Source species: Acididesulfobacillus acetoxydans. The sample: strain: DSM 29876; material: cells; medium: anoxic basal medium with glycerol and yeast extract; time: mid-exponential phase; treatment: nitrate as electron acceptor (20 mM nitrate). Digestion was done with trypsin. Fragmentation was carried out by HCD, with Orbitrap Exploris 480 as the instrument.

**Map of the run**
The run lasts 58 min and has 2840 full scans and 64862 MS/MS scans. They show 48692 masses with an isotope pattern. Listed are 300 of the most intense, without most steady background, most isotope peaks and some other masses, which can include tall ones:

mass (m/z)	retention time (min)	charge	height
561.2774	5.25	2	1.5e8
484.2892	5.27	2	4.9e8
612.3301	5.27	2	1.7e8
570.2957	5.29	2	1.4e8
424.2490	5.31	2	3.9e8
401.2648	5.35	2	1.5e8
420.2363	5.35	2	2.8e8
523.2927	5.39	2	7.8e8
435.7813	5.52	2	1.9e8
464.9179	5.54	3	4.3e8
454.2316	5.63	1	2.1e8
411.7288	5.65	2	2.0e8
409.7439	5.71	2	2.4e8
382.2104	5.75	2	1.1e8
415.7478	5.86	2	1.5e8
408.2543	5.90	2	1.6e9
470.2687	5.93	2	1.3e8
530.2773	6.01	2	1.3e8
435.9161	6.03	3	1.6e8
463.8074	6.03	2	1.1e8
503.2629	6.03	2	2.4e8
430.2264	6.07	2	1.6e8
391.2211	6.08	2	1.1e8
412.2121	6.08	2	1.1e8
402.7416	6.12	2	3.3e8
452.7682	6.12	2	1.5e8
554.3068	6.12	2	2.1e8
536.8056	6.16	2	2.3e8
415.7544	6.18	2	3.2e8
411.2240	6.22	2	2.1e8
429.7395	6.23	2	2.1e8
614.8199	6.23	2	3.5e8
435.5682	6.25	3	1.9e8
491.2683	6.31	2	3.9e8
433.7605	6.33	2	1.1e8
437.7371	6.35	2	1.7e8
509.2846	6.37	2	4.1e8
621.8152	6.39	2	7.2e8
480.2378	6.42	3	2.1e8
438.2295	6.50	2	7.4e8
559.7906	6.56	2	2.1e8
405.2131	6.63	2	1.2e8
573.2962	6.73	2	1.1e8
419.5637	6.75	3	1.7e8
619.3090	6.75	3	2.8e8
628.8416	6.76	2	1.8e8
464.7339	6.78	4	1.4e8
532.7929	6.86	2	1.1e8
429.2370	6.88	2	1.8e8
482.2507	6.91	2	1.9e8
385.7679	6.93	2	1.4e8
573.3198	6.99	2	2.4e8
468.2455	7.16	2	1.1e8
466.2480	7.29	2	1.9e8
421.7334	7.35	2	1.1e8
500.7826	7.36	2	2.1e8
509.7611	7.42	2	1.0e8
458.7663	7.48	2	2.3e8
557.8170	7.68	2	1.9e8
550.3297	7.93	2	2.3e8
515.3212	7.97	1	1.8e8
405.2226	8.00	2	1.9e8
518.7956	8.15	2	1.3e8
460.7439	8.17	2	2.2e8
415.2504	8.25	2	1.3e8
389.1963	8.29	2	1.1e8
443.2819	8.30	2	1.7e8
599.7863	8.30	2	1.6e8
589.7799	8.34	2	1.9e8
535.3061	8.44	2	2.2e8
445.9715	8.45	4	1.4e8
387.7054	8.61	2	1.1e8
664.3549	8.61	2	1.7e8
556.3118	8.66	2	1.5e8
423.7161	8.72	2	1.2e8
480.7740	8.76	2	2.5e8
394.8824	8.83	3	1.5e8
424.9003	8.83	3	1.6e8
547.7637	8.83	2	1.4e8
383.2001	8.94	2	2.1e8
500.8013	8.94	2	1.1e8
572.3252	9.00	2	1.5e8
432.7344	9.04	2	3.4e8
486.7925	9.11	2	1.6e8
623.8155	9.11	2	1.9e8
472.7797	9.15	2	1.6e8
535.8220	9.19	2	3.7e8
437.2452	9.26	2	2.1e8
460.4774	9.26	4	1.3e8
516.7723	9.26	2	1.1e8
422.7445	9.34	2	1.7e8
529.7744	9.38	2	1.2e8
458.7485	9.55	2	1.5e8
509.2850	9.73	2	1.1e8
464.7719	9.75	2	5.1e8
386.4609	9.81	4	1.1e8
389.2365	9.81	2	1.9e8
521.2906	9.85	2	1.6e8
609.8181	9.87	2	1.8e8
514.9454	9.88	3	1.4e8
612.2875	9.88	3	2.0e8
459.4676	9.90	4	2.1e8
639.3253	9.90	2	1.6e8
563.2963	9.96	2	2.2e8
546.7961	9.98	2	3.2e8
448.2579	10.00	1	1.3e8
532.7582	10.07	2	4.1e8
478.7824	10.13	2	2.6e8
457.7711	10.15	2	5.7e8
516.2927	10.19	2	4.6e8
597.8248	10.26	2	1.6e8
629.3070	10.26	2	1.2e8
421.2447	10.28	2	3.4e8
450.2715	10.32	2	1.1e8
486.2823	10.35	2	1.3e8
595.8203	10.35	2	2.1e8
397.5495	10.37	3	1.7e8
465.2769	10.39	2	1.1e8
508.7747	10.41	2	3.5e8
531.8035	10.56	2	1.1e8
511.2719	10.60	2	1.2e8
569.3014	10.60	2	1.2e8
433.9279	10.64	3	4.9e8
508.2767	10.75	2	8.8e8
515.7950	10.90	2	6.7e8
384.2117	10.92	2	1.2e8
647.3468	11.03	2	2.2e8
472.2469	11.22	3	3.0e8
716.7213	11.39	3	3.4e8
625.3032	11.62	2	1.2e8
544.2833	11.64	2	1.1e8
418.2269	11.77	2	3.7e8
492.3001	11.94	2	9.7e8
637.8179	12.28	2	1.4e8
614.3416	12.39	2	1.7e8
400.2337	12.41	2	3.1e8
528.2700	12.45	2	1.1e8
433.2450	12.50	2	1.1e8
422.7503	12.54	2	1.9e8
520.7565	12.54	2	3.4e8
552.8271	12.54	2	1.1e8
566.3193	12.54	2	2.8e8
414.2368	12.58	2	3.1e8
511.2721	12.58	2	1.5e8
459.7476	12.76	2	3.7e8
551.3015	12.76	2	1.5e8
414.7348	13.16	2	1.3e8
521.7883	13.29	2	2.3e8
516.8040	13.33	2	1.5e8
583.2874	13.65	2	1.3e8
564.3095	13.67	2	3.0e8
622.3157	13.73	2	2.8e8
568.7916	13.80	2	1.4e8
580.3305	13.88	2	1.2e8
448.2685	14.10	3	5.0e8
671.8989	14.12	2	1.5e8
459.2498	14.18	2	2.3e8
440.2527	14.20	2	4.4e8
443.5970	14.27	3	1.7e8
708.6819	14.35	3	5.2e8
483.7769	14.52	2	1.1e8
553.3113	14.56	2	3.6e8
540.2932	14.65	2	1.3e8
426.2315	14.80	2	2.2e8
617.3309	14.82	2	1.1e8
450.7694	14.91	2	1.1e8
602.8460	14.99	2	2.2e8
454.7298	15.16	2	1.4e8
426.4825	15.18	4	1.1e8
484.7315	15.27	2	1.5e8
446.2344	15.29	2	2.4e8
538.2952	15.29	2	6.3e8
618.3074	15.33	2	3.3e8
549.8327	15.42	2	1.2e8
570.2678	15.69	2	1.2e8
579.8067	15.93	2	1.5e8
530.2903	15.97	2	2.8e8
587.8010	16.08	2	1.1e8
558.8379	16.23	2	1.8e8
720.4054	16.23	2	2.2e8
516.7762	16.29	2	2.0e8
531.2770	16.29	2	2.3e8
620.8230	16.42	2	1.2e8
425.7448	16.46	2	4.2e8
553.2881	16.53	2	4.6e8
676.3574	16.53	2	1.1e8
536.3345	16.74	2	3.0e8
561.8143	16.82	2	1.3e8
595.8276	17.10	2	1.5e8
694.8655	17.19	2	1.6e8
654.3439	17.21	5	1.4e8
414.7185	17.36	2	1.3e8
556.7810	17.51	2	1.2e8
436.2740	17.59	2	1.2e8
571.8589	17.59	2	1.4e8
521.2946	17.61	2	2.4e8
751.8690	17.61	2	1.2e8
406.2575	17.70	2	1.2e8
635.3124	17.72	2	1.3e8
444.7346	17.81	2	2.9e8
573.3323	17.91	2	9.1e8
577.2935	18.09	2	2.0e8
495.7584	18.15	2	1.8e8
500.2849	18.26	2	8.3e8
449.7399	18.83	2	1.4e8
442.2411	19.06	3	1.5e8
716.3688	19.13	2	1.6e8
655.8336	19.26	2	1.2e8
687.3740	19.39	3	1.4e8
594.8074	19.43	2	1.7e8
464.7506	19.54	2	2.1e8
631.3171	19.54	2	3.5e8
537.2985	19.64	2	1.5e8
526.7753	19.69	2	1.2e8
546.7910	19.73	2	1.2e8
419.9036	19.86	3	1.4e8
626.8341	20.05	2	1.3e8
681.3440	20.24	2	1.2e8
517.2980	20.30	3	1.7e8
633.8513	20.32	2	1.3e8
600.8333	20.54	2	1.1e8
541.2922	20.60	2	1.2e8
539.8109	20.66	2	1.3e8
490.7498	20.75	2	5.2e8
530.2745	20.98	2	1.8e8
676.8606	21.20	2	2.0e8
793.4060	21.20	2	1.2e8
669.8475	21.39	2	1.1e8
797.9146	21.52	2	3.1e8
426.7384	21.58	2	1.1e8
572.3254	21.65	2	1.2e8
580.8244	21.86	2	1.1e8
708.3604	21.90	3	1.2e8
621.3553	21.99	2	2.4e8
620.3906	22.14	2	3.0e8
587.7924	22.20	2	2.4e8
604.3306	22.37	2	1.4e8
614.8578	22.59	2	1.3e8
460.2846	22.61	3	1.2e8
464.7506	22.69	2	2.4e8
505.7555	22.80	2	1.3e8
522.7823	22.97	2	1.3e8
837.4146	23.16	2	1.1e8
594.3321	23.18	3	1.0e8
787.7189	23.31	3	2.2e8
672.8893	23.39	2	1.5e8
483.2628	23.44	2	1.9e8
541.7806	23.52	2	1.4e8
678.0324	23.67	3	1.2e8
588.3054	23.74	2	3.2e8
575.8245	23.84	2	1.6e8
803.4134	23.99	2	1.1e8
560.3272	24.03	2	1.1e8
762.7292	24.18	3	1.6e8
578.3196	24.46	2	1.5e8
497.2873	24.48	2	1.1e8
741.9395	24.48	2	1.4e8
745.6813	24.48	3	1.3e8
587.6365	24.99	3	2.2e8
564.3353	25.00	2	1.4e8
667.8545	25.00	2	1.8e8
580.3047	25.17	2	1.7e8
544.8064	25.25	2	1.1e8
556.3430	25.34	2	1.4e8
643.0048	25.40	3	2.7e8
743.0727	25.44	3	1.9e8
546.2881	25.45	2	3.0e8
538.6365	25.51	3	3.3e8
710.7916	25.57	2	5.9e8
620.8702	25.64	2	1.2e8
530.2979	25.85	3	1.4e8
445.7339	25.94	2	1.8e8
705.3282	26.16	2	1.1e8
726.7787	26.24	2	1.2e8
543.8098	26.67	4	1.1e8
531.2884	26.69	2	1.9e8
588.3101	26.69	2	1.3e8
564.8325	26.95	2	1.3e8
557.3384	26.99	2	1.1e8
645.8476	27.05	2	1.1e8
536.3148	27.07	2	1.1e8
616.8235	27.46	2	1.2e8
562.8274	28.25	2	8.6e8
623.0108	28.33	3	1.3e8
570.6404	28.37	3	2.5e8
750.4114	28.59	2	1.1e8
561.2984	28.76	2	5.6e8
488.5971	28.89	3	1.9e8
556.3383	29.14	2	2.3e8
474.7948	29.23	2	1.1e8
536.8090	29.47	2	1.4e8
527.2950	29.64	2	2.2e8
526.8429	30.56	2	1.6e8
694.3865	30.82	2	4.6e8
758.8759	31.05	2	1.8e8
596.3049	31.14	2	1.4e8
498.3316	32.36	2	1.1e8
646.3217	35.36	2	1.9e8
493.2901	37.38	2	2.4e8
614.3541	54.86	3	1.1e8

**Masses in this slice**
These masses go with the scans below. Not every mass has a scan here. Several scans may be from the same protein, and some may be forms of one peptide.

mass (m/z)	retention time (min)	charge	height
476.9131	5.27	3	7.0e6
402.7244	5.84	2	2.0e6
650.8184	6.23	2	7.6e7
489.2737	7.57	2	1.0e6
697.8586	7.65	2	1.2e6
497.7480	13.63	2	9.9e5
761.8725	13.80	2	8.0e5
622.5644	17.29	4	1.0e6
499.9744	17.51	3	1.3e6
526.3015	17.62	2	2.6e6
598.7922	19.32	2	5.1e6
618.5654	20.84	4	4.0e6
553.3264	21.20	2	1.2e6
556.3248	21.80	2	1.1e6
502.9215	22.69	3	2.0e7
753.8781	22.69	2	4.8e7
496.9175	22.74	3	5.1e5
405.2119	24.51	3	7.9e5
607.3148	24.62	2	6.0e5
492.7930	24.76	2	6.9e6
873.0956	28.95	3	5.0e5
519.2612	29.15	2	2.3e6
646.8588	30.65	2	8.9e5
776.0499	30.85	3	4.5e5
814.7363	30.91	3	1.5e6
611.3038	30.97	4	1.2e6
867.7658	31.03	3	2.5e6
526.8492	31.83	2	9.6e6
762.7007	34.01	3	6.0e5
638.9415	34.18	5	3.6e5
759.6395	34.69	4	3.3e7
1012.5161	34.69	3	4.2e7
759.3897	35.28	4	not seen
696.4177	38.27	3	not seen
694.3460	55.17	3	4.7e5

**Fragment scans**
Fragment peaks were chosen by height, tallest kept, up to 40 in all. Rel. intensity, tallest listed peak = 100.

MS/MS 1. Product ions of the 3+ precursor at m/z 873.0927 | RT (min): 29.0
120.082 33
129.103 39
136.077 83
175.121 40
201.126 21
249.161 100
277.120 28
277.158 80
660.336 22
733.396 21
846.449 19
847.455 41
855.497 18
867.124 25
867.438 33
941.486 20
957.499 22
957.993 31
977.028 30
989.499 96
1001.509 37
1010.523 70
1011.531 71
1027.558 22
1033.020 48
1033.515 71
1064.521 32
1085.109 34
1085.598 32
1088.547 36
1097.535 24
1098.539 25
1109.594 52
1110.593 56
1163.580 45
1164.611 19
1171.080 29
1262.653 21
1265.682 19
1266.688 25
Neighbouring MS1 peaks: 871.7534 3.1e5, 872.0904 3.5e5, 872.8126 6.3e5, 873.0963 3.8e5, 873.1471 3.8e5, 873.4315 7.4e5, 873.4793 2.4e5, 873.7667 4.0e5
Identified fragments:
120.082 → Imm-F
136.077 → Imm-Y
175.121 → y1
249.161 → a2
277.120 → int(FE)
277.158 → b2
867.438 → precursor-NH3+++
957.499 → y16-CH4SO++
957.993 → y16-CH4SO++ M+1
989.499 → y16++
1010.523 → b17-H2O++
1033.020 → y17++
1033.515 → y17++ M+1
1064.521 → y8
1088.547 → y18-H2O++
1097.535 → y18++
1163.580 → y9
1171.080 → y19++
1262.653 → y10
Assignment: LYFESPTNQQFVVLENKEM(ox)ER, highly likely
Protein: Threonine aldolase (DEACI_2812, A0A8S0W994)

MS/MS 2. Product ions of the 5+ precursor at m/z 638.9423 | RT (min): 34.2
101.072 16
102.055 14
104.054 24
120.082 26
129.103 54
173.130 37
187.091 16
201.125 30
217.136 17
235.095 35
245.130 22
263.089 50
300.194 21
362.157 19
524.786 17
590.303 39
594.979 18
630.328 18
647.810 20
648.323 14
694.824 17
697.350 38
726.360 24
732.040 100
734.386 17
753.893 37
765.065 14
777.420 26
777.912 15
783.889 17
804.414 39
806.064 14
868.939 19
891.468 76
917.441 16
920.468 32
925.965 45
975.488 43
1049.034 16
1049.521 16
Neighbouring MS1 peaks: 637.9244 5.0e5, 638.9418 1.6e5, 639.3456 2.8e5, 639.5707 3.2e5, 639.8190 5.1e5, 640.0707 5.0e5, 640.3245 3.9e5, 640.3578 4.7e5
Identified fragments:
101.072 → Imm-Q
102.055 → Imm-E
104.054 → Imm-M
120.082 → Imm-F
173.130 → a2
201.125 → b2
300.194 → b3
777.420 → y12++
891.468 → y14++
Assignment: TVVILPGPPFEMQPMFENHVRPELEKR, about even
Protein: Putative competence-damage inducible protein (cinA, A0A8S0XCI5), if the peptide is right

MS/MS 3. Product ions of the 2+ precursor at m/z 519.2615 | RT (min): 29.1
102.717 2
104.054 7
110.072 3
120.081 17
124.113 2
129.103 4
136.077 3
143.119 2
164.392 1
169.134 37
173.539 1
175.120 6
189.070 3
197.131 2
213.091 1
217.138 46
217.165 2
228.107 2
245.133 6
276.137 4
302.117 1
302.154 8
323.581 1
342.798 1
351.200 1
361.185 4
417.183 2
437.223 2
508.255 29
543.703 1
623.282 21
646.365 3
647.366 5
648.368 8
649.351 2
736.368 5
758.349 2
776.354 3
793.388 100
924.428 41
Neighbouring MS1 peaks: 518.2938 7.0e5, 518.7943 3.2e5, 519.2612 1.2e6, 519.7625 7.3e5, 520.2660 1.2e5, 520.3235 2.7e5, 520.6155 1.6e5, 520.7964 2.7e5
Identified fragments:
104.054 → Imm-M
120.081 → Imm-F
175.120 → y1
189.070 → int(MG)
217.138 → a2
245.133 → b2
302.154 → b3
361.185 → y3
417.183 → int(MGLD)
508.255 → y4
623.282 → y5
736.368 → y6
776.354 → y7-NH3
793.388 → y7
924.428 → y8
Assignment: IMGLDFGER, almost certain
Protein: Putative pre-16S rRNA nuclease (DEACI_1496, A0A8S0WNZ8)

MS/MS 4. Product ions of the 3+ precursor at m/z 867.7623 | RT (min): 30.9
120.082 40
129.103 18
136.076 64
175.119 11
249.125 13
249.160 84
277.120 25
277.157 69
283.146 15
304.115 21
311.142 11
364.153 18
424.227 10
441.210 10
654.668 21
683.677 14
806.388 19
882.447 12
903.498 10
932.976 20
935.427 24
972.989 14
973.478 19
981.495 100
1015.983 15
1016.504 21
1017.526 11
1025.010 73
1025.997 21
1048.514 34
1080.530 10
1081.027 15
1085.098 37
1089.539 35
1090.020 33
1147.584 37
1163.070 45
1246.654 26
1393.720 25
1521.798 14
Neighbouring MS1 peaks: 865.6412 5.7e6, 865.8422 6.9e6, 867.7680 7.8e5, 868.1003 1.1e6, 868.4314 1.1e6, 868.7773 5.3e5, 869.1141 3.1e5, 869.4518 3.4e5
Against scan 1, the neutral mass is about 15.99 Da lighter. Recurring here: scan 1's b2 and y1. Shifted by that mass, divided by the ion's charge: that scan's y8 to 1048.514, y9 to 1147.584, y10 to 1246.654, y16++ to 981.495, y17++ to 1025.010.
Identified fragments:
120.082 → Imm-F
136.076 → Imm-Y
175.119 → y1
249.125 → int(FE-CO)
249.160 → a2
277.120 → int(FE)
277.157 → b2
283.146 → int(YF-CO)
311.142 → int(YF)
364.153 → int(FES)
424.227 → b3
441.210 → int(PTNQ)
806.388 → y6
882.447 → y14++
932.976 → y15++
935.427 → y7
972.989 → y16-NH3++
981.495 → y16++
1016.504 → y17-NH3++
1025.010 → y17++
1048.514 → y8
1080.530 → y18-H2O++
1081.027 → y18-NH3++
1089.539 → y18++
1147.584 → y9
1163.070 → y19++
1246.654 → y10
1393.720 → y11
1521.798 → y12
Assignment: LYFESPTNQQFVVLENKEMER, almost certain
Protein: Threonine aldolase (DEACI_2812, A0A8S0W994)

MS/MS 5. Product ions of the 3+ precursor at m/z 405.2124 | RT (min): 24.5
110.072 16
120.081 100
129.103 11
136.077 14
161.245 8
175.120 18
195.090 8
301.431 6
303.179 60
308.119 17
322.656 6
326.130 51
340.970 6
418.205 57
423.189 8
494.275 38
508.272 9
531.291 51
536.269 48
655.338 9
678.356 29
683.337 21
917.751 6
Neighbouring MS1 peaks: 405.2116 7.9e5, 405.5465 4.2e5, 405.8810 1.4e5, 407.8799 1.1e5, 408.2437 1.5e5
Identified fragments:
110.072 → Imm-H
120.081 → Imm-F
175.120 → y1
195.090 → b2
303.179 → y3
308.119 → b3-H2O
326.130 → b3
418.205 → y4
508.272 → a5
531.291 → y5
536.269 → b5
655.338 → a6
678.356 → y6
683.337 → b6
Assignment: HGMPLFLDGAR, almost certain
Protein: Threonine aldolase (DEACI_2812, A0A8S0W994)

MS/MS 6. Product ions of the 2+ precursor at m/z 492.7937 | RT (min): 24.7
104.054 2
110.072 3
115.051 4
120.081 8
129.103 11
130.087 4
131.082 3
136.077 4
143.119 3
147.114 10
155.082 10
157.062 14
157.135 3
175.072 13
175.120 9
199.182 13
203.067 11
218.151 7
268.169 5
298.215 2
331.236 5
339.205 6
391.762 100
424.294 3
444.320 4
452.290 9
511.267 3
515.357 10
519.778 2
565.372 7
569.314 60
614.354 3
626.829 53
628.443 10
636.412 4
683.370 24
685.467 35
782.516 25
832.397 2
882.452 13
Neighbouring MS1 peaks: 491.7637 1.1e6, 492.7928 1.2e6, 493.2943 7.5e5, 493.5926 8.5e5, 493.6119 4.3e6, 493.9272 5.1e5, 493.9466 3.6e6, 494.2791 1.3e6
Identified fragments:
129.103 → y1-H2O
130.087 → y1-NH3
147.114 → y1
155.082 → int(PG)
175.072 → a2
203.067 → b2
218.151 → y2
268.169 → int(PGL)
298.215 → int(LAL)
331.236 → y3
339.205 → int(PGLA)
391.762 → y8++
444.320 → y4
452.290 → int(PGLAL)
515.357 → y5
565.372 → int(PGLALL)
628.443 → y6
685.467 → y7
782.516 → y8
Assignment: SDPGLALLAK, almost certain
Protein: Putative competence-damage inducible protein (cinA, A0A8S0XCI5)

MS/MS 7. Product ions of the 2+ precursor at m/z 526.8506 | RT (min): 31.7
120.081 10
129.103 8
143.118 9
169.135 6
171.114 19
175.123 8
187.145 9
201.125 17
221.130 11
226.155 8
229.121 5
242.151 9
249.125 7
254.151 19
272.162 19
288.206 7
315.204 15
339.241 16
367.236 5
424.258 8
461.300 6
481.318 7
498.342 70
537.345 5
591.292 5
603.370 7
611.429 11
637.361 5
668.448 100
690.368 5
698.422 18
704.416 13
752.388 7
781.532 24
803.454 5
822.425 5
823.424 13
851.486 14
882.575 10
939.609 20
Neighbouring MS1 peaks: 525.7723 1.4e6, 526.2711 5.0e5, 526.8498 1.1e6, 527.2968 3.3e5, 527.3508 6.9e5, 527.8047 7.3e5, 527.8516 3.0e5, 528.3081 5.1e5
Identified fragments:
143.118 → a2
171.114 → b2
254.151 → b3-H2O
272.162 → b3
288.206 → y2
367.236 → b4-H2O
424.258 → b5-H2O
461.300 → y9-H2O++
481.318 → y4-NH3
498.342 → y4
537.345 → b6-H2O
611.429 → y5
668.448 → y6
781.532 → y7
882.575 → y8
939.609 → y9
Assignment: LGTIGIPILR, almost certain
Protein: Ribosomal silencing factor RsfS (rsfS, A0A8S0WKI3)

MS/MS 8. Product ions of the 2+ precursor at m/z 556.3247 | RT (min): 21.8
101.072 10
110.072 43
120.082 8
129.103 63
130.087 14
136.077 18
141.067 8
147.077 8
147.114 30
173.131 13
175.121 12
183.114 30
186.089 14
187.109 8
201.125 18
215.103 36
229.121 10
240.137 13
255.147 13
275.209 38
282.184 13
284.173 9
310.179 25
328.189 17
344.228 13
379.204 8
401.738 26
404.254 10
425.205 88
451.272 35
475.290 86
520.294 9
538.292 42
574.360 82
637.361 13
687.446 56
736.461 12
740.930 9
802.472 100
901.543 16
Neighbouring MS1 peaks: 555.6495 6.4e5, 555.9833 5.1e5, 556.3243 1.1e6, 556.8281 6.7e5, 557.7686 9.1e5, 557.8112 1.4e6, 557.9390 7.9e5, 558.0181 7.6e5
Identified fragments:
101.072 → Imm-Q
129.103 → y1-H2O
130.087 → y1-NH3
147.114 → y1
183.114 → a2
187.109 → int(VD-CO)
201.125 → int(DL-CO)
215.103 → int(VD)
229.121 → int(DL)
275.209 → y2
282.184 → a3
310.179 → b3
328.189 → int(VDL)
344.228 → y6++
401.738 → y7++
404.254 → y3
425.205 → b4
451.272 → y8++
475.290 → y4
538.292 → b5
574.360 → y5
637.361 → b6
687.446 → y6
802.472 → y7
901.543 → y8
Assignment: (pyro)-QVVDLVAEKK, almost certain
Protein: Ribosomal silencing factor RsfS (rsfS, A0A8S0WKI3)

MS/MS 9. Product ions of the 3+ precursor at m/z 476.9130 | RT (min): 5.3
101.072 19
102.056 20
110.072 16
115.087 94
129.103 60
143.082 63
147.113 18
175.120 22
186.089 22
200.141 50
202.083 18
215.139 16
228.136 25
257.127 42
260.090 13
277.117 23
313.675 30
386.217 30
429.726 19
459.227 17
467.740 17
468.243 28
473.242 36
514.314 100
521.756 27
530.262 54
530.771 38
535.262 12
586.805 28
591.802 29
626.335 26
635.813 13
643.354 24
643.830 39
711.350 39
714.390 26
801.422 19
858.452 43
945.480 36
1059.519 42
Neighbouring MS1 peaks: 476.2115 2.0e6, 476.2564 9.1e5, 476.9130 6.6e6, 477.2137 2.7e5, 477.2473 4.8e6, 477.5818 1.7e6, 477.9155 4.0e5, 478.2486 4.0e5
Identified fragments:
102.056 → Imm-E
115.087 → a2
129.103 → y1-H2O
143.082 → b2
147.113 → y1
186.089 → int(AN)
200.141 → int(NI-CO)
202.083 → int(NS)
228.136 → int(NI)
257.127 → b3
429.726 → y8++
473.242 → y9++
514.314 → y4
521.756 → y10-NH3++
530.262 → y10++
586.805 → y11++
626.335 → y5-NH3
643.354 → y5
643.830 → y12++
714.390 → y6
801.422 → y7
858.452 → y8
945.480 → y9
1059.519 → y10
Assignment: AANINSGSAEPNRK, almost certain
Protein: Large ribosomal subunit protein uL11 (rplK, A0A8S0W6S9)

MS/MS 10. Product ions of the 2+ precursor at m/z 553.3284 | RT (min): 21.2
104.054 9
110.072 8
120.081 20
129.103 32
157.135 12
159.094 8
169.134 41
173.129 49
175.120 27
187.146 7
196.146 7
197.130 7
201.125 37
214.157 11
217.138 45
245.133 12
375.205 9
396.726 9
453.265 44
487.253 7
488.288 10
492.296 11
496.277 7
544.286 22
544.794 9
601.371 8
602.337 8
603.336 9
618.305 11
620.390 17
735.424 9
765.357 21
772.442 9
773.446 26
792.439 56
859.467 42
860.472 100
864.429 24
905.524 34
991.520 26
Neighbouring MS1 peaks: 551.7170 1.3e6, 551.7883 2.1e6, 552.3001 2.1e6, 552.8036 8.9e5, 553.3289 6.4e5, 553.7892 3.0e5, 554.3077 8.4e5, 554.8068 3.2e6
Identified fragments:
120.081 → Imm-F
173.129 → a2
175.120 → y1
201.125 → b2
396.726 → y7++
453.265 → y8++
492.296 → y4
620.390 → y5
735.424 → y6
792.439 → y7
905.524 → y8
Assignment: SLLGDKVFAR, almost certain
Protein: Putative competence-damage inducible protein (cinA, A0A8S0XCI5)

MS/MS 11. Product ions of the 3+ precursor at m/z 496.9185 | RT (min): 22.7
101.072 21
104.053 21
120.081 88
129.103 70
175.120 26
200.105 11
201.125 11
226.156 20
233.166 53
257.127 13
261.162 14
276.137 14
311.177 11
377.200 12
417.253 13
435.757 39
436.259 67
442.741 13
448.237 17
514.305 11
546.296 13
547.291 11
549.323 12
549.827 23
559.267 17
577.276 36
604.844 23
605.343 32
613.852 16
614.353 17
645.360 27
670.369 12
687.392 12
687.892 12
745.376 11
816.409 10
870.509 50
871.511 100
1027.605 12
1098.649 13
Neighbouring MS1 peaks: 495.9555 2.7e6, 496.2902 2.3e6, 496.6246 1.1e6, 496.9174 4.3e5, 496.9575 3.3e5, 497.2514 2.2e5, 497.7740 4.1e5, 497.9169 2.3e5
Identified fragments:
104.053 → Imm-M
175.120 → y1
377.200 → y3
448.237 → y4
559.267 → y5-H2O
577.276 → y5
745.376 → y7
816.409 → y8
Assignment: MKDLNAAS(-h2o)VEAAMR, less likely
Protein: Large ribosomal subunit protein uL11 (rplK, A0A8S0W6S9), if the peptide is right

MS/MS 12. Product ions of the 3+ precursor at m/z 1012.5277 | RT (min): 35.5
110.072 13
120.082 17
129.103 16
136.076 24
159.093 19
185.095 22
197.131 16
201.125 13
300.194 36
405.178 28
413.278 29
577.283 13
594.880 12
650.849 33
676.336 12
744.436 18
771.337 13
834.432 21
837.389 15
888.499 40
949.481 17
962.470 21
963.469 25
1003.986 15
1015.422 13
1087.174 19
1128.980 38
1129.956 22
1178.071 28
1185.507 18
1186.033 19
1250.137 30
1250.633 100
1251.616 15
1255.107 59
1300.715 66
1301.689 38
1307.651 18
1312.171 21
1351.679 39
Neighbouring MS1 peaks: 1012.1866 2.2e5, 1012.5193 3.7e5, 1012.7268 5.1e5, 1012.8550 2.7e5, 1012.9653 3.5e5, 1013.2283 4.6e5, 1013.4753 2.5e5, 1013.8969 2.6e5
Identified fragments:
110.072 → Imm-H
120.082 → Imm-F
129.103 → y1-H2O
201.125 → b2
300.194 → b3
413.278 → b4
1178.071 → y19++
1250.137 → b22-H2O++
1250.633 → y10
1255.107 → y21++
Assignment: TVVILPGPPFEMQPMFENHVRPELEK picked at isotope +1, about even
Protein: Putative competence-damage inducible protein (cinA, A0A8S0XCI5), if the peptide is right

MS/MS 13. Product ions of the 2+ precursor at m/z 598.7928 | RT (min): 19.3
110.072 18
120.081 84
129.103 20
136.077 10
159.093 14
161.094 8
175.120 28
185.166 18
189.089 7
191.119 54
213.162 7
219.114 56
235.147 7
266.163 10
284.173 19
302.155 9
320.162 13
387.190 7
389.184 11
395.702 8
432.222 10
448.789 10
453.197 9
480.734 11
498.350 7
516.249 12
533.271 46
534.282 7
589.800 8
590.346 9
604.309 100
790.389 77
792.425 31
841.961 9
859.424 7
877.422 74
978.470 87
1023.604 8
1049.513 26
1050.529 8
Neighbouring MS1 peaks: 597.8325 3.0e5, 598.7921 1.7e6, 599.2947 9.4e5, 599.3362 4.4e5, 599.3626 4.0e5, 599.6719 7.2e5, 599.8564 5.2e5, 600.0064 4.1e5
Identified fragments:
120.081 → Imm-F
159.093 → Imm-W
161.094 → int(TS-CO)
175.120 → y1
189.089 → int(TS)
191.119 → a2
219.114 → b2
302.155 → b3-H2O
320.162 → b3
387.190 → y6-NH3++
389.184 → b4-H2O
395.702 → y6++
432.222 → y3
480.734 → y8-H2O++
516.249 → y4-NH3
533.271 → y4
604.309 → y5
790.389 → y6
877.422 → y7
978.470 → y8
1049.513 → y9
Assignment: FATSWATQER, almost certain
Protein: Threonine aldolase (DEACI_2812, A0A8S0W994)

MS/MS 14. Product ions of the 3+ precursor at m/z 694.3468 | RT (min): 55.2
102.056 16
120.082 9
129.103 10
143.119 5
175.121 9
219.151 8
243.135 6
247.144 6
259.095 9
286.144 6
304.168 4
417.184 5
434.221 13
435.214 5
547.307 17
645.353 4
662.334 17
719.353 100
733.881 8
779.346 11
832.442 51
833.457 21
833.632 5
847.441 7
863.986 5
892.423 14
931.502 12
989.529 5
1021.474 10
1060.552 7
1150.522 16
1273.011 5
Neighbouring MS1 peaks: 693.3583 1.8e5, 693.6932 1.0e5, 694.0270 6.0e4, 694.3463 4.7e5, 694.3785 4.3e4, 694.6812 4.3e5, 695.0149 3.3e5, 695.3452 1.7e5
Identified fragments:
102.056 → Imm-E
120.082 → Imm-F
175.121 → y1
219.151 → a2
243.135 → int(IE)
247.144 → b2
259.095 → int(EE)
286.144 → int(LGD)
304.168 → b3
417.184 → int(GDLM)
434.221 → y3
435.214 → b4
547.307 → y4
662.334 → y5
719.353 → y6
779.346 → b8
832.442 → y7
892.423 → b9
931.502 → y8
1021.474 → b10
1060.552 → y9
1150.522 → b11
Assignment: VFGMGESAIEEVLGDLMQR, almost certain
Protein: Putative competence-damage inducible protein (cinA, A0A8S0XCI5)

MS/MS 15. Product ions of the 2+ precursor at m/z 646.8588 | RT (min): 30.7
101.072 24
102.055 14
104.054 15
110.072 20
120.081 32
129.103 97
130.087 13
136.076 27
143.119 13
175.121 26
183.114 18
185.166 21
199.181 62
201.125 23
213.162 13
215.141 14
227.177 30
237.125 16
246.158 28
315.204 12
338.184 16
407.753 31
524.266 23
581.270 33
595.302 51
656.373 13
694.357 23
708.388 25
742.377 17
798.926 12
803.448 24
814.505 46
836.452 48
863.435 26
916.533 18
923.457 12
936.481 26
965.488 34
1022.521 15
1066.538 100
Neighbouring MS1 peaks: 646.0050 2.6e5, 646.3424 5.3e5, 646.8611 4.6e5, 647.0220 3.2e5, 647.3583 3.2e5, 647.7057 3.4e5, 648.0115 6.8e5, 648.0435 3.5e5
Identified fragments:
101.072 → Imm-Q
102.055 → Imm-E
136.076 → Imm-Y
175.121 → y1
199.181 → a2
227.177 → b2
338.184 → y2
524.266 → y3
595.302 → y4
708.388 → y5
836.452 → y6
965.488 → y7
1066.538 → y8
Assignment: LLTEQLAWYR, almost certain
Protein: Signal transduction histidine kinase, sporulation regulator SpoOB (DEACI_0043, A0A8S0WV81)

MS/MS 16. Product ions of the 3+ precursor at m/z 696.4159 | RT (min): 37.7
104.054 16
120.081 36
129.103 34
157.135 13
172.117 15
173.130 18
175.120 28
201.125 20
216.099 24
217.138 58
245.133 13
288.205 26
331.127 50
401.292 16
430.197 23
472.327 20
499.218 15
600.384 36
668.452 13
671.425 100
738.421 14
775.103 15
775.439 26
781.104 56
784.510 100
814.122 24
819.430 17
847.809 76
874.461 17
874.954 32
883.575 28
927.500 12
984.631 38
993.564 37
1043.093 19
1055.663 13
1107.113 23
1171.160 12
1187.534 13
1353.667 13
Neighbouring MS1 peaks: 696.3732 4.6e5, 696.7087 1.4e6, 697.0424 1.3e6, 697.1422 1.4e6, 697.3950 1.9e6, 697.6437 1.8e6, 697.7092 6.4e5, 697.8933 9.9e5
Identified fragments:
157.135 → a2
175.120 → y1
288.205 → y2
401.292 → y3
668.452 → y6
Assignment: AIVDHLEEKLGTIGIPILR, about even
Protein: Ribosomal silencing factor RsfS (rsfS, A0A8S0WKI3), if the peptide is right
Another precursor seems to contribute: TNDVAGDGTTTATVLAQAIIR/3 at m/z 696.71, with b2 216.099, b3 331.127, y4 472.327, y5 600.384, y8 883.575, y10 1055.663

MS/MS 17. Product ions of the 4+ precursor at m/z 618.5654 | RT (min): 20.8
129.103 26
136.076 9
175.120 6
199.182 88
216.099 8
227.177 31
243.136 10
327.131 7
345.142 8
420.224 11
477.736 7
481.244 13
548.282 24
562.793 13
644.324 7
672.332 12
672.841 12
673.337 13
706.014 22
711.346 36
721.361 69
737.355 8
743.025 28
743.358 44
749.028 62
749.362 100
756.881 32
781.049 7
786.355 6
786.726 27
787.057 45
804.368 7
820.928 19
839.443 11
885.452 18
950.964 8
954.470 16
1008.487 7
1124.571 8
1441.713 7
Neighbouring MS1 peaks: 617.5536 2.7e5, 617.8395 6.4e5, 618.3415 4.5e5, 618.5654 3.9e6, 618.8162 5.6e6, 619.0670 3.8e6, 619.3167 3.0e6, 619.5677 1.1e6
Identified fragments:
136.076 → Imm-Y
175.120 → y1
199.182 → a2
216.099 → int(TN)
227.177 → b2
243.136 → int(LE)
327.131 → int(ETN-H2O)
345.142 → int(ETN)
420.224 → y7++
477.736 → y8++
481.244 → y13+++
548.282 → y5
562.793 → y10++
644.324 → y11++
672.332 → y18+++
672.841 → y12++
673.337 → y12++ M+1
706.014 → y19+++
711.346 → y6
721.361 → y13++
749.028 → y20+++
749.362 → y20+++ M+1
756.881 → y14++
786.726 → y21+++
787.057 → y21+++ M+1
820.928 → y15++
839.443 → y7
885.452 → y16++
950.964 → y17++
954.470 → y8
1124.571 → y10
1441.713 → y13
Assignment: LLETNMEKAPGYGLDKYSQSAR, almost certain
Protein: Threonine aldolase (DEACI_2812, A0A8S0W994)

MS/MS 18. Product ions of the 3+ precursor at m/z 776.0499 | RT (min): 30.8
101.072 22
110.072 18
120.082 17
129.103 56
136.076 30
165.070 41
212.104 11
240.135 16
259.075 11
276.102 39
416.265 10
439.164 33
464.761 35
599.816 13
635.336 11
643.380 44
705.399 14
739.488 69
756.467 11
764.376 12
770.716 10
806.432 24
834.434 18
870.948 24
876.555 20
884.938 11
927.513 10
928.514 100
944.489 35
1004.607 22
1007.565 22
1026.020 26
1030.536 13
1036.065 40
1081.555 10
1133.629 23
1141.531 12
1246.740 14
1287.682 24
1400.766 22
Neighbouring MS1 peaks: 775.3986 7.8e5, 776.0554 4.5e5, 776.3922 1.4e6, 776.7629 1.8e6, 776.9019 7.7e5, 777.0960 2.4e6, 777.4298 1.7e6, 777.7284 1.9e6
Identified fragments:
101.072 → Imm-Q
110.072 → Imm-H
120.082 → Imm-F
136.076 → Imm-Y
212.104 → b2-CH4SO
259.075 → b2-NH3
276.102 → b2
416.265 → y3
439.164 → b3
705.399 → y12++
739.488 → y6
806.432 → y14++
870.948 → y15++
876.555 → y7
944.489 → y16++
1004.607 → y9
1026.020 → y17++
1133.629 → y10
1246.740 → y11
Assignment: M(ox)QYFESDYLEGAHPLILQR, almost certain
Protein: Threonine aldolase (DEACI_2812, A0A8S0W994)
Another precursor seems to contribute: SGIGPVTRFDVSALPTQVAGEVK/3 at m/z 776.76, with y9 928.514, b10 1030.536, b13 1287.682, b14 1400.766

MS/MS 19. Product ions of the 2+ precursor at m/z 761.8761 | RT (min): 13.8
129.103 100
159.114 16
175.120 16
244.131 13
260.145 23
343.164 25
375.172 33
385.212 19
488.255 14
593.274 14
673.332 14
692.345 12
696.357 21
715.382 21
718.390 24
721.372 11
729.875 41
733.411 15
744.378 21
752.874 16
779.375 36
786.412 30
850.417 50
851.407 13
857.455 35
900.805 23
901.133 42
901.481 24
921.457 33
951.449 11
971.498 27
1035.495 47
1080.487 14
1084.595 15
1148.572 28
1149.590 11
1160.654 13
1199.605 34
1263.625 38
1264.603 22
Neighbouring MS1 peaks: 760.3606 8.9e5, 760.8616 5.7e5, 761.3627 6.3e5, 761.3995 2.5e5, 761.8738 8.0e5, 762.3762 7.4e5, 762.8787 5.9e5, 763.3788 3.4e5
Identified fragments:
175.120 → y1
244.131 → int(KD)
260.145 → b2
343.164 → int(DLN)
375.172 → b3
488.255 → b4
593.274 → y5
673.332 → b6
692.345 → y6
696.357 → y13++
715.382 → y7-CH4SO
729.875 → precursor-CH4SO++
744.378 → b7
752.874 → precursor-H2O++
779.375 → y7
786.412 → y8-CH4SO
850.417 → y8
857.455 → y9-CH4SO
921.457 → y9
971.498 → y10-CH4SO
1035.495 → y10
1148.572 → y11
1199.605 → y12-CH4SO
1263.625 → y12
Assignment: MKDLNAASVEAAM(ox)R, almost certain
Protein: Large ribosomal subunit protein uL11 (rplK, A0A8S0W6S9)

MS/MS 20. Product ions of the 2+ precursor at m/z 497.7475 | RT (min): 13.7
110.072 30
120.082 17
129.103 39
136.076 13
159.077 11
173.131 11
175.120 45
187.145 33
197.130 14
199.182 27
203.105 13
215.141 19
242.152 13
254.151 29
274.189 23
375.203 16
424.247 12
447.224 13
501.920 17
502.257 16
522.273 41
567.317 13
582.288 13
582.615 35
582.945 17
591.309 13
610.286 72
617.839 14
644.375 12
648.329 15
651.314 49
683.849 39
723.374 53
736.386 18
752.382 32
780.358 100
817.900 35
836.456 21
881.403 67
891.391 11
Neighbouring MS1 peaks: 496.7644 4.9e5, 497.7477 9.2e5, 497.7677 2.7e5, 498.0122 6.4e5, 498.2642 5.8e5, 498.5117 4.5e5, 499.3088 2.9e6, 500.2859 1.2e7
Identified fragments:
120.082 → Imm-F
175.120 → y1
187.145 → a2
197.130 → b2-H2O
215.141 → b2
375.203 → y3
522.273 → y4
651.314 → y5
780.358 → y6
881.403 → y7
Assignment: LTEEFAER, almost certain
Protein: Putative pre-16S rRNA nuclease (DEACI_1496, A0A8S0WNZ8)

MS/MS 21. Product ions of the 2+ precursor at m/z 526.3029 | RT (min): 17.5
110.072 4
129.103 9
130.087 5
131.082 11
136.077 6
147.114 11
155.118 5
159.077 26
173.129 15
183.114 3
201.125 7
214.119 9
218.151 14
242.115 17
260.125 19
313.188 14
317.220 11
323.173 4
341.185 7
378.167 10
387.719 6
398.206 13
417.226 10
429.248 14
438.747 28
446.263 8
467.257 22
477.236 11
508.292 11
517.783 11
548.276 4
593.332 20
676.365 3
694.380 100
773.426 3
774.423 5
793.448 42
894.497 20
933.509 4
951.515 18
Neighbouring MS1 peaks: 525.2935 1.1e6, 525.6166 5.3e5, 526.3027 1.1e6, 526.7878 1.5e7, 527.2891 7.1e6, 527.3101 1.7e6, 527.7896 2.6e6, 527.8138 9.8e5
Identified fragments: none made
Assignment: unassigned
A peptide near this m/z would explain some peaks: TGTVTFEVAK/2 at m/z 526.79, with y1 147.114, b2 159.077, y2 218.151, b3 260.125, y3 317.220, y4 446.263, y5 593.332, y6 694.380, y7 793.448, y8 894.497, y9 951.515

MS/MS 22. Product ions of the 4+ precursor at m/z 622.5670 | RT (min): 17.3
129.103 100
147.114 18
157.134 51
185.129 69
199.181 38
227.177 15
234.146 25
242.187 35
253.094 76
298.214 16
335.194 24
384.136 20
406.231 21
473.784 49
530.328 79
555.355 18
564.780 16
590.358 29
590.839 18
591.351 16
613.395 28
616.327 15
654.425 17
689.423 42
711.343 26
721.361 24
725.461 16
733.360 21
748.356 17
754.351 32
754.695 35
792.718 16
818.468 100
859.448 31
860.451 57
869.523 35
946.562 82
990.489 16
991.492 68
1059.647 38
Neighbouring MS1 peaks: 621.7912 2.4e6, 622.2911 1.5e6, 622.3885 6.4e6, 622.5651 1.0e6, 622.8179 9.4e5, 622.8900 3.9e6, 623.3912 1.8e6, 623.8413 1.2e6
Relative to scan 17, the neutral mass is about 16.01 Da heavier. The peaks in common include that scan's b2, y6 and y13++. Shifted by that mass, divided by the ion's charge: that scan's y20+++ to 754.351.
Identified fragments:
199.181 → a2
227.177 → b2
711.343 → y6
721.361 → y13++
748.356 → y14-NH3++
754.351 → y20+++
Assignment: LLETNM(ox)EKAPGYGLDKYSQSAR, about even
Protein: Threonine aldolase (DEACI_2812, A0A8S0W994), if the peptide is right
Another precursor seems to contribute: AIIKEVALATSK/2 at m/z 622.39, with y1 147.114, b2 185.129, y2 234.146, b3 298.214, y3 335.194, y4 406.231, y7 689.423, b7 725.461, y8 818.468, y9 946.562, y10 1059.647

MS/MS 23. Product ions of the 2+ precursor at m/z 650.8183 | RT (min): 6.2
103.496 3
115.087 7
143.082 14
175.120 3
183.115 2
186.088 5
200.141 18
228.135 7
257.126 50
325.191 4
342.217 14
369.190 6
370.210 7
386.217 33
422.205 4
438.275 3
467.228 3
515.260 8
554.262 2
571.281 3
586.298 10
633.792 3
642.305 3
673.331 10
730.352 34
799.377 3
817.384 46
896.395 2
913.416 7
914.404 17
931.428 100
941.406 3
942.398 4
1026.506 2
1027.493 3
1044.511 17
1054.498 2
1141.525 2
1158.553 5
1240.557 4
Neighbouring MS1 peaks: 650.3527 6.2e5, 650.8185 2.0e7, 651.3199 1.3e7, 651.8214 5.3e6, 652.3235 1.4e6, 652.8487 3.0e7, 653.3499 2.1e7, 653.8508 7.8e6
Relative to scan 9, the neutral mass is about 128.10 Da lighter. Recurring here: that scan's b2 and b3. Shifted by that mass: that scan's y4 to 386.217 (y3 here), y5 to 515.260 (y4 here), y6 to 586.298 (y5 here), y7 to 673.331 (y6 here), y8 to 730.352 (y7 here).
Identified fragments:
115.087 → a2
143.082 → b2
175.120 → y1
186.088 → int(AN)
200.141 → int(NI-CO)
228.135 → int(NI)
257.126 → b3
342.217 → a4
369.190 → y3-NH3
370.210 → b4
386.217 → y3
467.228 → b5-NH3
515.260 → y4
554.262 → b6-NH3
571.281 → b6
586.298 → y5
642.305 → precursor-NH3++
673.331 → y6
730.352 → y7
799.377 → y8-H2O
817.384 → y8
913.416 → y9-H2O
914.404 → y9-NH3
931.428 → y9
1026.506 → y10-H2O
1027.493 → y10-NH3
1044.511 → y10
1141.525 → y11-NH3
1158.553 → y11
Assignment: AANINSGSAEPNR, almost certain
Protein: Large ribosomal subunit protein uL11 (rplK, A0A8S0W6S9)

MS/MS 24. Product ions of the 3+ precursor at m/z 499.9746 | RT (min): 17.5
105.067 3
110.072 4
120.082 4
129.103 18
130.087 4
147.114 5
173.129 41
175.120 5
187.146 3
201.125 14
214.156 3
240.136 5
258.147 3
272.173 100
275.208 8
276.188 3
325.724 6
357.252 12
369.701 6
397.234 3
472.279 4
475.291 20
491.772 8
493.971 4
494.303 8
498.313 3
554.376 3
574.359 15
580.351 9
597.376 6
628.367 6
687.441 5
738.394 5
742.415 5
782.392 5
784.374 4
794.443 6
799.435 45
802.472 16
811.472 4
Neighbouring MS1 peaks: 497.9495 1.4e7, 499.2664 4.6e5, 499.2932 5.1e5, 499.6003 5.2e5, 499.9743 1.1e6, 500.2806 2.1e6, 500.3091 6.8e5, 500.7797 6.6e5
Against scan 8, the neutral mass is about 386.27 Da heavier. The peaks in common include that scan's y1, y2, y4, y5, y6 and y7. Shifted by that mass: scan 8's b4 to 811.472 (b7 here).
Identified fragments:
129.103 → y1-H2O
130.087 → y1-NH3
147.114 → y1
214.156 → a2
275.208 → y2
397.234 → b7-H2O++
475.291 → y4
493.971 → precursor-H2O+++
494.303 → precursor-NH3+++
574.359 → y5
580.351 → b5-NH3
597.376 → b5
687.441 → y6
794.443 → b7-NH3
802.472 → y7
811.472 → b7
Assignment: QLKQVVDLVAEKK, almost certain
Protein: Ribosomal silencing factor RsfS (rsfS, A0A8S0WKI3)
Another precursor seems to contribute: SLGNGVDPLK/2 at m/z 500.28, with b2 201.125, b3 258.147, y3 357.252, y4 472.279, y6 628.367, y7 742.415, y8 799.435

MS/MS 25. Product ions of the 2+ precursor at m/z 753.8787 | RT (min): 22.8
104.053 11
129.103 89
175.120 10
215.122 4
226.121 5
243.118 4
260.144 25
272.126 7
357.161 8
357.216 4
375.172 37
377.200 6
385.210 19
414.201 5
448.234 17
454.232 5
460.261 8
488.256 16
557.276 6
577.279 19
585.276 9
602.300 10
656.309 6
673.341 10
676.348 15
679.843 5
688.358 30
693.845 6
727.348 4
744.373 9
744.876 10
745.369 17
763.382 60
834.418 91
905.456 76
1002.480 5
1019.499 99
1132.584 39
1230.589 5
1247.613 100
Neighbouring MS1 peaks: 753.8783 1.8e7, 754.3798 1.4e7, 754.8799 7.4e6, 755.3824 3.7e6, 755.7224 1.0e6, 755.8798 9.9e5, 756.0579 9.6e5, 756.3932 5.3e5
Against scan 19, the neutral mass is about 15.99 Da lighter. The peaks in common include scan 19's b2, b3, b4, b6, b7 and y1. Moved by the same mass: that scan's y5 to 577.279, y6 to 676.348, y7 to 763.382, y8 to 834.418, y9 to 905.456.
Identified fragments:
104.053 → Imm-M
175.120 → y1
243.118 → b2-NH3
260.144 → b2
272.126 → int(EAA)
357.161 → b3-H2O
357.216 → int(KDL)
375.172 → b3
377.200 → y3
414.201 → int(DLNA)
448.234 → y4
460.261 → a4
488.256 → b4
577.279 → y5
585.276 → b5-NH3
602.300 → b5
656.309 → b6-NH3
673.341 → b6
676.348 → y6
679.843 → y13-NH3++
688.358 → y13++
727.348 → b7-NH3
744.373 → b7
744.876 → precursor-H2O++
745.369 → precursor-NH3++
763.382 → y7
834.418 → y8
905.456 → y9
1002.480 → y10-NH3
1019.499 → y10
1132.584 → y11
1230.589 → y12-NH3
1247.613 → y12
Assignment: MKDLNAASVEAAMR, almost certain
Protein: Large ribosomal subunit protein uL11 (rplK, A0A8S0W6S9)

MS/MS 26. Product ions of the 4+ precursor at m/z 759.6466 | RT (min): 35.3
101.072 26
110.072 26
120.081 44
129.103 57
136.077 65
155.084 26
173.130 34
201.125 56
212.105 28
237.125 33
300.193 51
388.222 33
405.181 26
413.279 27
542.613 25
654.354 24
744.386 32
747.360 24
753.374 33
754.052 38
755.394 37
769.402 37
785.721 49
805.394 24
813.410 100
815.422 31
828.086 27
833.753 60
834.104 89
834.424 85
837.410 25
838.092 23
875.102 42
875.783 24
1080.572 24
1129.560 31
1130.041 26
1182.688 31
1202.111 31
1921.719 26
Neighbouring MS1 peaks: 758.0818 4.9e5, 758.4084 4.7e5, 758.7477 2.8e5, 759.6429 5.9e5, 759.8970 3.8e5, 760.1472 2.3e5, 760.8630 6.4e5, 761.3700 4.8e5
Identified fragments:
101.072 → Imm-Q
110.072 → Imm-H
120.081 → Imm-F
129.103 → y1-H2O
173.130 → a2
201.125 → b2
300.193 → b3
413.279 → b4
542.613 → y13+++
753.374 → y18+++
785.721 → y19+++
813.410 → y13++
1129.560 → y18++
1202.111 → b21-NH3++
Assignment: TVVILPGPPFEMQPMFENHVRPELEK picked at isotope +1, about even; TVVILPGPPFEMQ(deam)PMFENHVRPELEK, less likely
Protein: Putative competence-damage inducible protein (cinA, A0A8S0XCI5), if the peptide is right

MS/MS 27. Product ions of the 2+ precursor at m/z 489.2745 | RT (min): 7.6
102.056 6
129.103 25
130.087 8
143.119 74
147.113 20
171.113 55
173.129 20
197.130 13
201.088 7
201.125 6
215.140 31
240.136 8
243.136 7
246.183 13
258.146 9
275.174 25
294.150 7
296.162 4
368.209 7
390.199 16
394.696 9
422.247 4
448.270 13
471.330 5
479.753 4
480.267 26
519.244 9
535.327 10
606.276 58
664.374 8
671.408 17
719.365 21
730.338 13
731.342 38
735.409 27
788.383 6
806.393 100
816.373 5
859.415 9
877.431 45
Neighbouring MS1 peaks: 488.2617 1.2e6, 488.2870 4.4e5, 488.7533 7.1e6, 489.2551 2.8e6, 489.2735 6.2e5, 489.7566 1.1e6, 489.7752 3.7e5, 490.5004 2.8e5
Identified fragments:
102.056 → a1
129.103 → y1-H2O
130.087 → y1-NH3
147.113 → y1
215.140 → a2
243.136 → b2
294.150 → y2
296.162 → b3-H2O
368.209 → y6++
422.247 → y3
471.330 → y4-CH4SO
480.267 → precursor-H2O++
535.327 → y4
664.374 → y5
671.408 → y6-CH4SO
735.409 → y6
Assignment: EIAELKM(ox)K, almost certain
Protein: Large ribosomal subunit protein uL11 (rplK, A0A8S0W6S9)
Another precursor seems to contribute: VASLSEDGAK/2 at m/z 488.75, with b2 171.113, b3 258.146, y3 275.174, y4 390.199, y5 519.244, y6 606.276, y7 719.365, y8 806.393, y9 877.431

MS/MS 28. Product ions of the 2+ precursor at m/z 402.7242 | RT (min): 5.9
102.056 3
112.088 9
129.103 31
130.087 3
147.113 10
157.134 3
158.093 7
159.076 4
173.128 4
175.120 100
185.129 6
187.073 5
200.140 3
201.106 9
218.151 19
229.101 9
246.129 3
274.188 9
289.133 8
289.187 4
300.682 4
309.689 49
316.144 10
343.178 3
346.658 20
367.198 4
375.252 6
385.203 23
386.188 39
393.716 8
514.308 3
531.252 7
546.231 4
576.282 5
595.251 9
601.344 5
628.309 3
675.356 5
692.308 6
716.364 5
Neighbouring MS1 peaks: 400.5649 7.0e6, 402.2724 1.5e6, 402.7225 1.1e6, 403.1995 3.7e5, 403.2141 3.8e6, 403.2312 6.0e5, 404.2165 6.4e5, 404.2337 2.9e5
Identified fragments: none made
Assignment: no reliable match

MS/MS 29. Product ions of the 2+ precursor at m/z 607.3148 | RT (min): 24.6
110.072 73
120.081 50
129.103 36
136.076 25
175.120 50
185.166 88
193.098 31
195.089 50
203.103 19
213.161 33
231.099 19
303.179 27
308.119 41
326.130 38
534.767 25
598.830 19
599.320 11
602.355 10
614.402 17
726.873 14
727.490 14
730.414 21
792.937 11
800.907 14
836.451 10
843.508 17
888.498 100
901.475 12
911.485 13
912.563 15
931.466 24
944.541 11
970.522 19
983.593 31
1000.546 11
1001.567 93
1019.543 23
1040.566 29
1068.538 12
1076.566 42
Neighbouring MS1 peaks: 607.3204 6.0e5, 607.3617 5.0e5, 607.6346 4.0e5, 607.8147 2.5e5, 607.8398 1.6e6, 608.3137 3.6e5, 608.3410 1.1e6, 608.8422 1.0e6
Same neutral mass as scan 5, in a different charge state and at about the same time. The peaks in common include that scan's b2, b3, y1 and y3.
Identified fragments:
110.072 → Imm-H
120.081 → Imm-F
175.120 → y1
195.089 → b2
303.179 → y3
308.119 → b3-H2O
326.130 → b3
888.498 → y8
1019.543 → y9
1076.566 → y10
Assignment: HGMPLFLDGAR, almost certain
Protein: Threonine aldolase (DEACI_2812, A0A8S0W994)

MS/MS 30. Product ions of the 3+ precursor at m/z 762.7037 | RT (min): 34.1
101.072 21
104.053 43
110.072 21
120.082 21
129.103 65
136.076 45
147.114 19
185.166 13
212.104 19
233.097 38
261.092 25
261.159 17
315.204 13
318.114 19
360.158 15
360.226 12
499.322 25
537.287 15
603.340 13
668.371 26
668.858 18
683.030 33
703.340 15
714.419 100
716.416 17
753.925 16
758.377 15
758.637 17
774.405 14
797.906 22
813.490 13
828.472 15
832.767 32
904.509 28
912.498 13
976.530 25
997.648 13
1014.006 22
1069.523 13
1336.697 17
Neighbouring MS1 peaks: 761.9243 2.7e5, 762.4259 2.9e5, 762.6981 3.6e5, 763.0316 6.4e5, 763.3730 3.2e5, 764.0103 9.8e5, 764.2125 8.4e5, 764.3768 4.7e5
Identified fragments:
104.053 → Imm-M
120.082 → Imm-F
129.103 → y1-H2O
136.076 → Imm-Y
147.114 → y1
233.097 → a2
261.092 → b2
261.159 → y3
318.114 → b3
360.158 → int(PFD)
360.226 → y4
537.287 → y10-H2O++
714.419 → y7
813.490 → y8
1069.523 → y20-NH3++
Assignment: MEGFDLGNSPFDYVPEKVGGK, highly likely
Protein: Probable 2-phosphosulfolactate phosphatase (comB, A0A8S0Y060)

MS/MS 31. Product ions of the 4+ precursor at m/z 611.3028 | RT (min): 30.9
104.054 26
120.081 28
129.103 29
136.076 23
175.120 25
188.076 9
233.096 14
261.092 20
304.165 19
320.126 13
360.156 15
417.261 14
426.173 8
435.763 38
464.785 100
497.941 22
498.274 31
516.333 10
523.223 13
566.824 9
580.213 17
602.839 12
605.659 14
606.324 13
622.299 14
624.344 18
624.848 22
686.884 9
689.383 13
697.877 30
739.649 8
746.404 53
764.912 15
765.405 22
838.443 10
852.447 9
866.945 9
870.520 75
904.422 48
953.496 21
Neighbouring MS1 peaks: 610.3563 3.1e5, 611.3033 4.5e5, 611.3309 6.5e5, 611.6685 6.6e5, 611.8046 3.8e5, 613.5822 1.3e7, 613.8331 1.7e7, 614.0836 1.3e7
Relative to scan 30, the neutral mass is about 156.09 Da heavier. The peaks in common include that scan's b2. Moved by the same mass: scan 30's y3 to 417.261 (y4 here), y7 to 870.520 (y8 here).
Identified fragments:
104.054 → Imm-M
120.081 → Imm-F
136.076 → Imm-Y
175.120 → y1
233.096 → a2
261.092 → b2
320.126 → int(GFD)
360.156 → int(PFD)
417.261 → y4
435.763 → y8++
497.941 → y13+++
498.274 → y13+++ M+1
516.333 → y5
523.223 → int(PFDY)
566.824 → y10++
580.213 → b5
624.344 → y11++
624.848 → y11++ M+1
697.877 → y12++
746.404 → y13++
866.945 → y16-NH3++
870.520 → y8
Assignment: MEGFDLGNSPFDYVPEKVGGKR, highly likely
Protein: Probable 2-phosphosulfolactate phosphatase (comB, A0A8S0Y060)

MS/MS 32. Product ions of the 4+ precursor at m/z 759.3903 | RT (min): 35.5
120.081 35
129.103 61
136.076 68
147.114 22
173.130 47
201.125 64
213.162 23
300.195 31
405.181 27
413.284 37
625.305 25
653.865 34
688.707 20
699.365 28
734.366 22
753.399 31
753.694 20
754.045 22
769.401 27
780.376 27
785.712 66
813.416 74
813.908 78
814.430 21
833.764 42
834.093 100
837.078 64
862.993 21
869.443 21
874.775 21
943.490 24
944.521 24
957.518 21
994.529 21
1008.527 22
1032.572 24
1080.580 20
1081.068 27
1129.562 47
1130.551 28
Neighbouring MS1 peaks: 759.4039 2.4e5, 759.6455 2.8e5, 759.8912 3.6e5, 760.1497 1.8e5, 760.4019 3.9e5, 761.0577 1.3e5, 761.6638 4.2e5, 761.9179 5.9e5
Identified fragments:
120.081 → Imm-F
129.103 → y1-H2O
147.114 → y1
173.130 → a2
201.125 → b2
300.195 → b3
413.284 → b4
625.305 → int(PGPPFE)
699.365 → y11++
785.712 → y19+++
813.416 → y13++
837.078 → y21+++
874.775 → y22+++
1129.562 → y18++
Assignment: TVVILPGPPFEMQPMFENHVRPELEK, highly likely
Protein: Putative competence-damage inducible protein (cinA, A0A8S0XCI5)

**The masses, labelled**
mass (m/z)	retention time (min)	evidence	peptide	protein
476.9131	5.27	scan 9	AANINSGSAEPNRK	rplK
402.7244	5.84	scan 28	unknown	-
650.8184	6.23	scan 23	AANINSGSAEPNR	rplK
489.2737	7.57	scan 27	EIAELKM(ox)K	rplK
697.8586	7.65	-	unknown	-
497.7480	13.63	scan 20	LTEEFAER	Putative pre-16S rRNA nuclease (A0A8S0WNZ8)
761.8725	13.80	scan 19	MKDLNAASVEAAM(ox)R	rplK
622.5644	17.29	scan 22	LLETNM(ox)EKAPGYGLDKYSQSAR (uncertain)	Threonine aldolase (A0A8S0W994), if the peptide is right
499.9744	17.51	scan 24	QLKQVVDLVAEKK	rsfS
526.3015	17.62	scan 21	unknown	-
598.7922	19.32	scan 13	FATSWATQER	Threonine aldolase (A0A8S0W994)
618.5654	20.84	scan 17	LLETNMEKAPGYGLDKYSQSAR	Threonine aldolase (A0A8S0W994)
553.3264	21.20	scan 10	SLLGDKVFAR	cinA
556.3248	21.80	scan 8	(pyro)-QVVDLVAEKK	rsfS
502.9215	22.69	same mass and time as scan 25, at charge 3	MKDLNAASVEAAMR	rplK
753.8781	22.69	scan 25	MKDLNAASVEAAMR	rplK
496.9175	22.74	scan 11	MKDLNAAS(-h2o)VEAAMR (only a guess)	rplK, if the peptide is right
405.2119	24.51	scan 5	HGMPLFLDGAR	Threonine aldolase (A0A8S0W994)
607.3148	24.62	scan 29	HGMPLFLDGAR	Threonine aldolase (A0A8S0W994)
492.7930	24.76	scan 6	SDPGLALLAK	cinA
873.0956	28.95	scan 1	LYFESPTNQQFVVLENKEM(ox)ER	Threonine aldolase (A0A8S0W994)
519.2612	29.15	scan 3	IMGLDFGER	Putative pre-16S rRNA nuclease (A0A8S0WNZ8)
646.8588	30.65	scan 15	LLTEQLAWYR	Signal transduction histidine kinase, sporulation regulator SpoOB (A0A8S0WV81)
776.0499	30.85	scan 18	M(ox)QYFESDYLEGAHPLILQR	Threonine aldolase (A0A8S0W994)
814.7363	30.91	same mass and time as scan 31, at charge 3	MEGFDLGNSPFDYVPEKVGGKR	comB
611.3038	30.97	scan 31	MEGFDLGNSPFDYVPEKVGGKR	comB
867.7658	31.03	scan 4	LYFESPTNQQFVVLENKEMER	Threonine aldolase (A0A8S0W994)
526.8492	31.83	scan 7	LGTIGIPILR	rsfS
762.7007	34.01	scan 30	MEGFDLGNSPFDYVPEKVGGK	comB
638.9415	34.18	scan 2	TVVILPGPPFEMQPMFENHVRPELEKR (uncertain)	cinA, if the peptide is right
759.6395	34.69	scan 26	TVVILPGPPFEMQPMFENHVRPELEK picked at isotope +1 (only a guess)	cinA, if the peptide is right
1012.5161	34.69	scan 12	TVVILPGPPFEMQPMFENHVRPELEK picked at isotope +1 (uncertain)	cinA, if the peptide is right
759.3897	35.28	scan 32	TVVILPGPPFEMQPMFENHVRPELEK	cinA
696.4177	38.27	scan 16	AIVDHLEEKLGTIGIPILR (uncertain)	rsfS, if the peptide is right
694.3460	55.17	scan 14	VFGMGESAIEEVLGDLMQR	cinA

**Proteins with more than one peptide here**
- Scans 1, 4, 5, 13, 17, 18 and 29: 5 peptides of Threonine aldolase (DEACI_2812, A0A8S0W994). These scans cover residues 1-41, 166-176, 281-301 and 323-332 of its 341 residues. Scan 22 may belong here too.
- Scans 3 and 20: 2 peptides of Putative pre-16S rRNA nuclease (DEACI_1496, A0A8S0WNZ8). These scans cover residues 6-14 and 74-81 of its 138 residues.
- Scans 6, 10, 14 and 32: 4 peptides of Putative competence-damage inducible protein (cinA, A0A8S0XCI5). These scans cover residues 145-170, 186-214 and 245-254 of its 420 residues. Scans 2, 12 and 26 may belong here too.
- Scans 7, 8 and 24: 3 peptides of Ribosomal silencing factor RsfS (rsfS, A0A8S0WKI3). These scans cover residues 9-21 and 62-71 of its 115 residues. Scan 16 may belong here too.
- Scans 9, 19, 23, 25 and 27: 4 peptides of Large ribosomal subunit protein uL11 (rplK, A0A8S0W6S9). These scans cover residues 82-95 and 107-126 of its 141 residues. Scan 11 may belong here too.
- Scans 30 and 31: 2 peptides of Probable 2-phosphosulfolactate phosphatase (comB, A0A8S0Y060). These scans cover residues 103-124 of its 271 residues.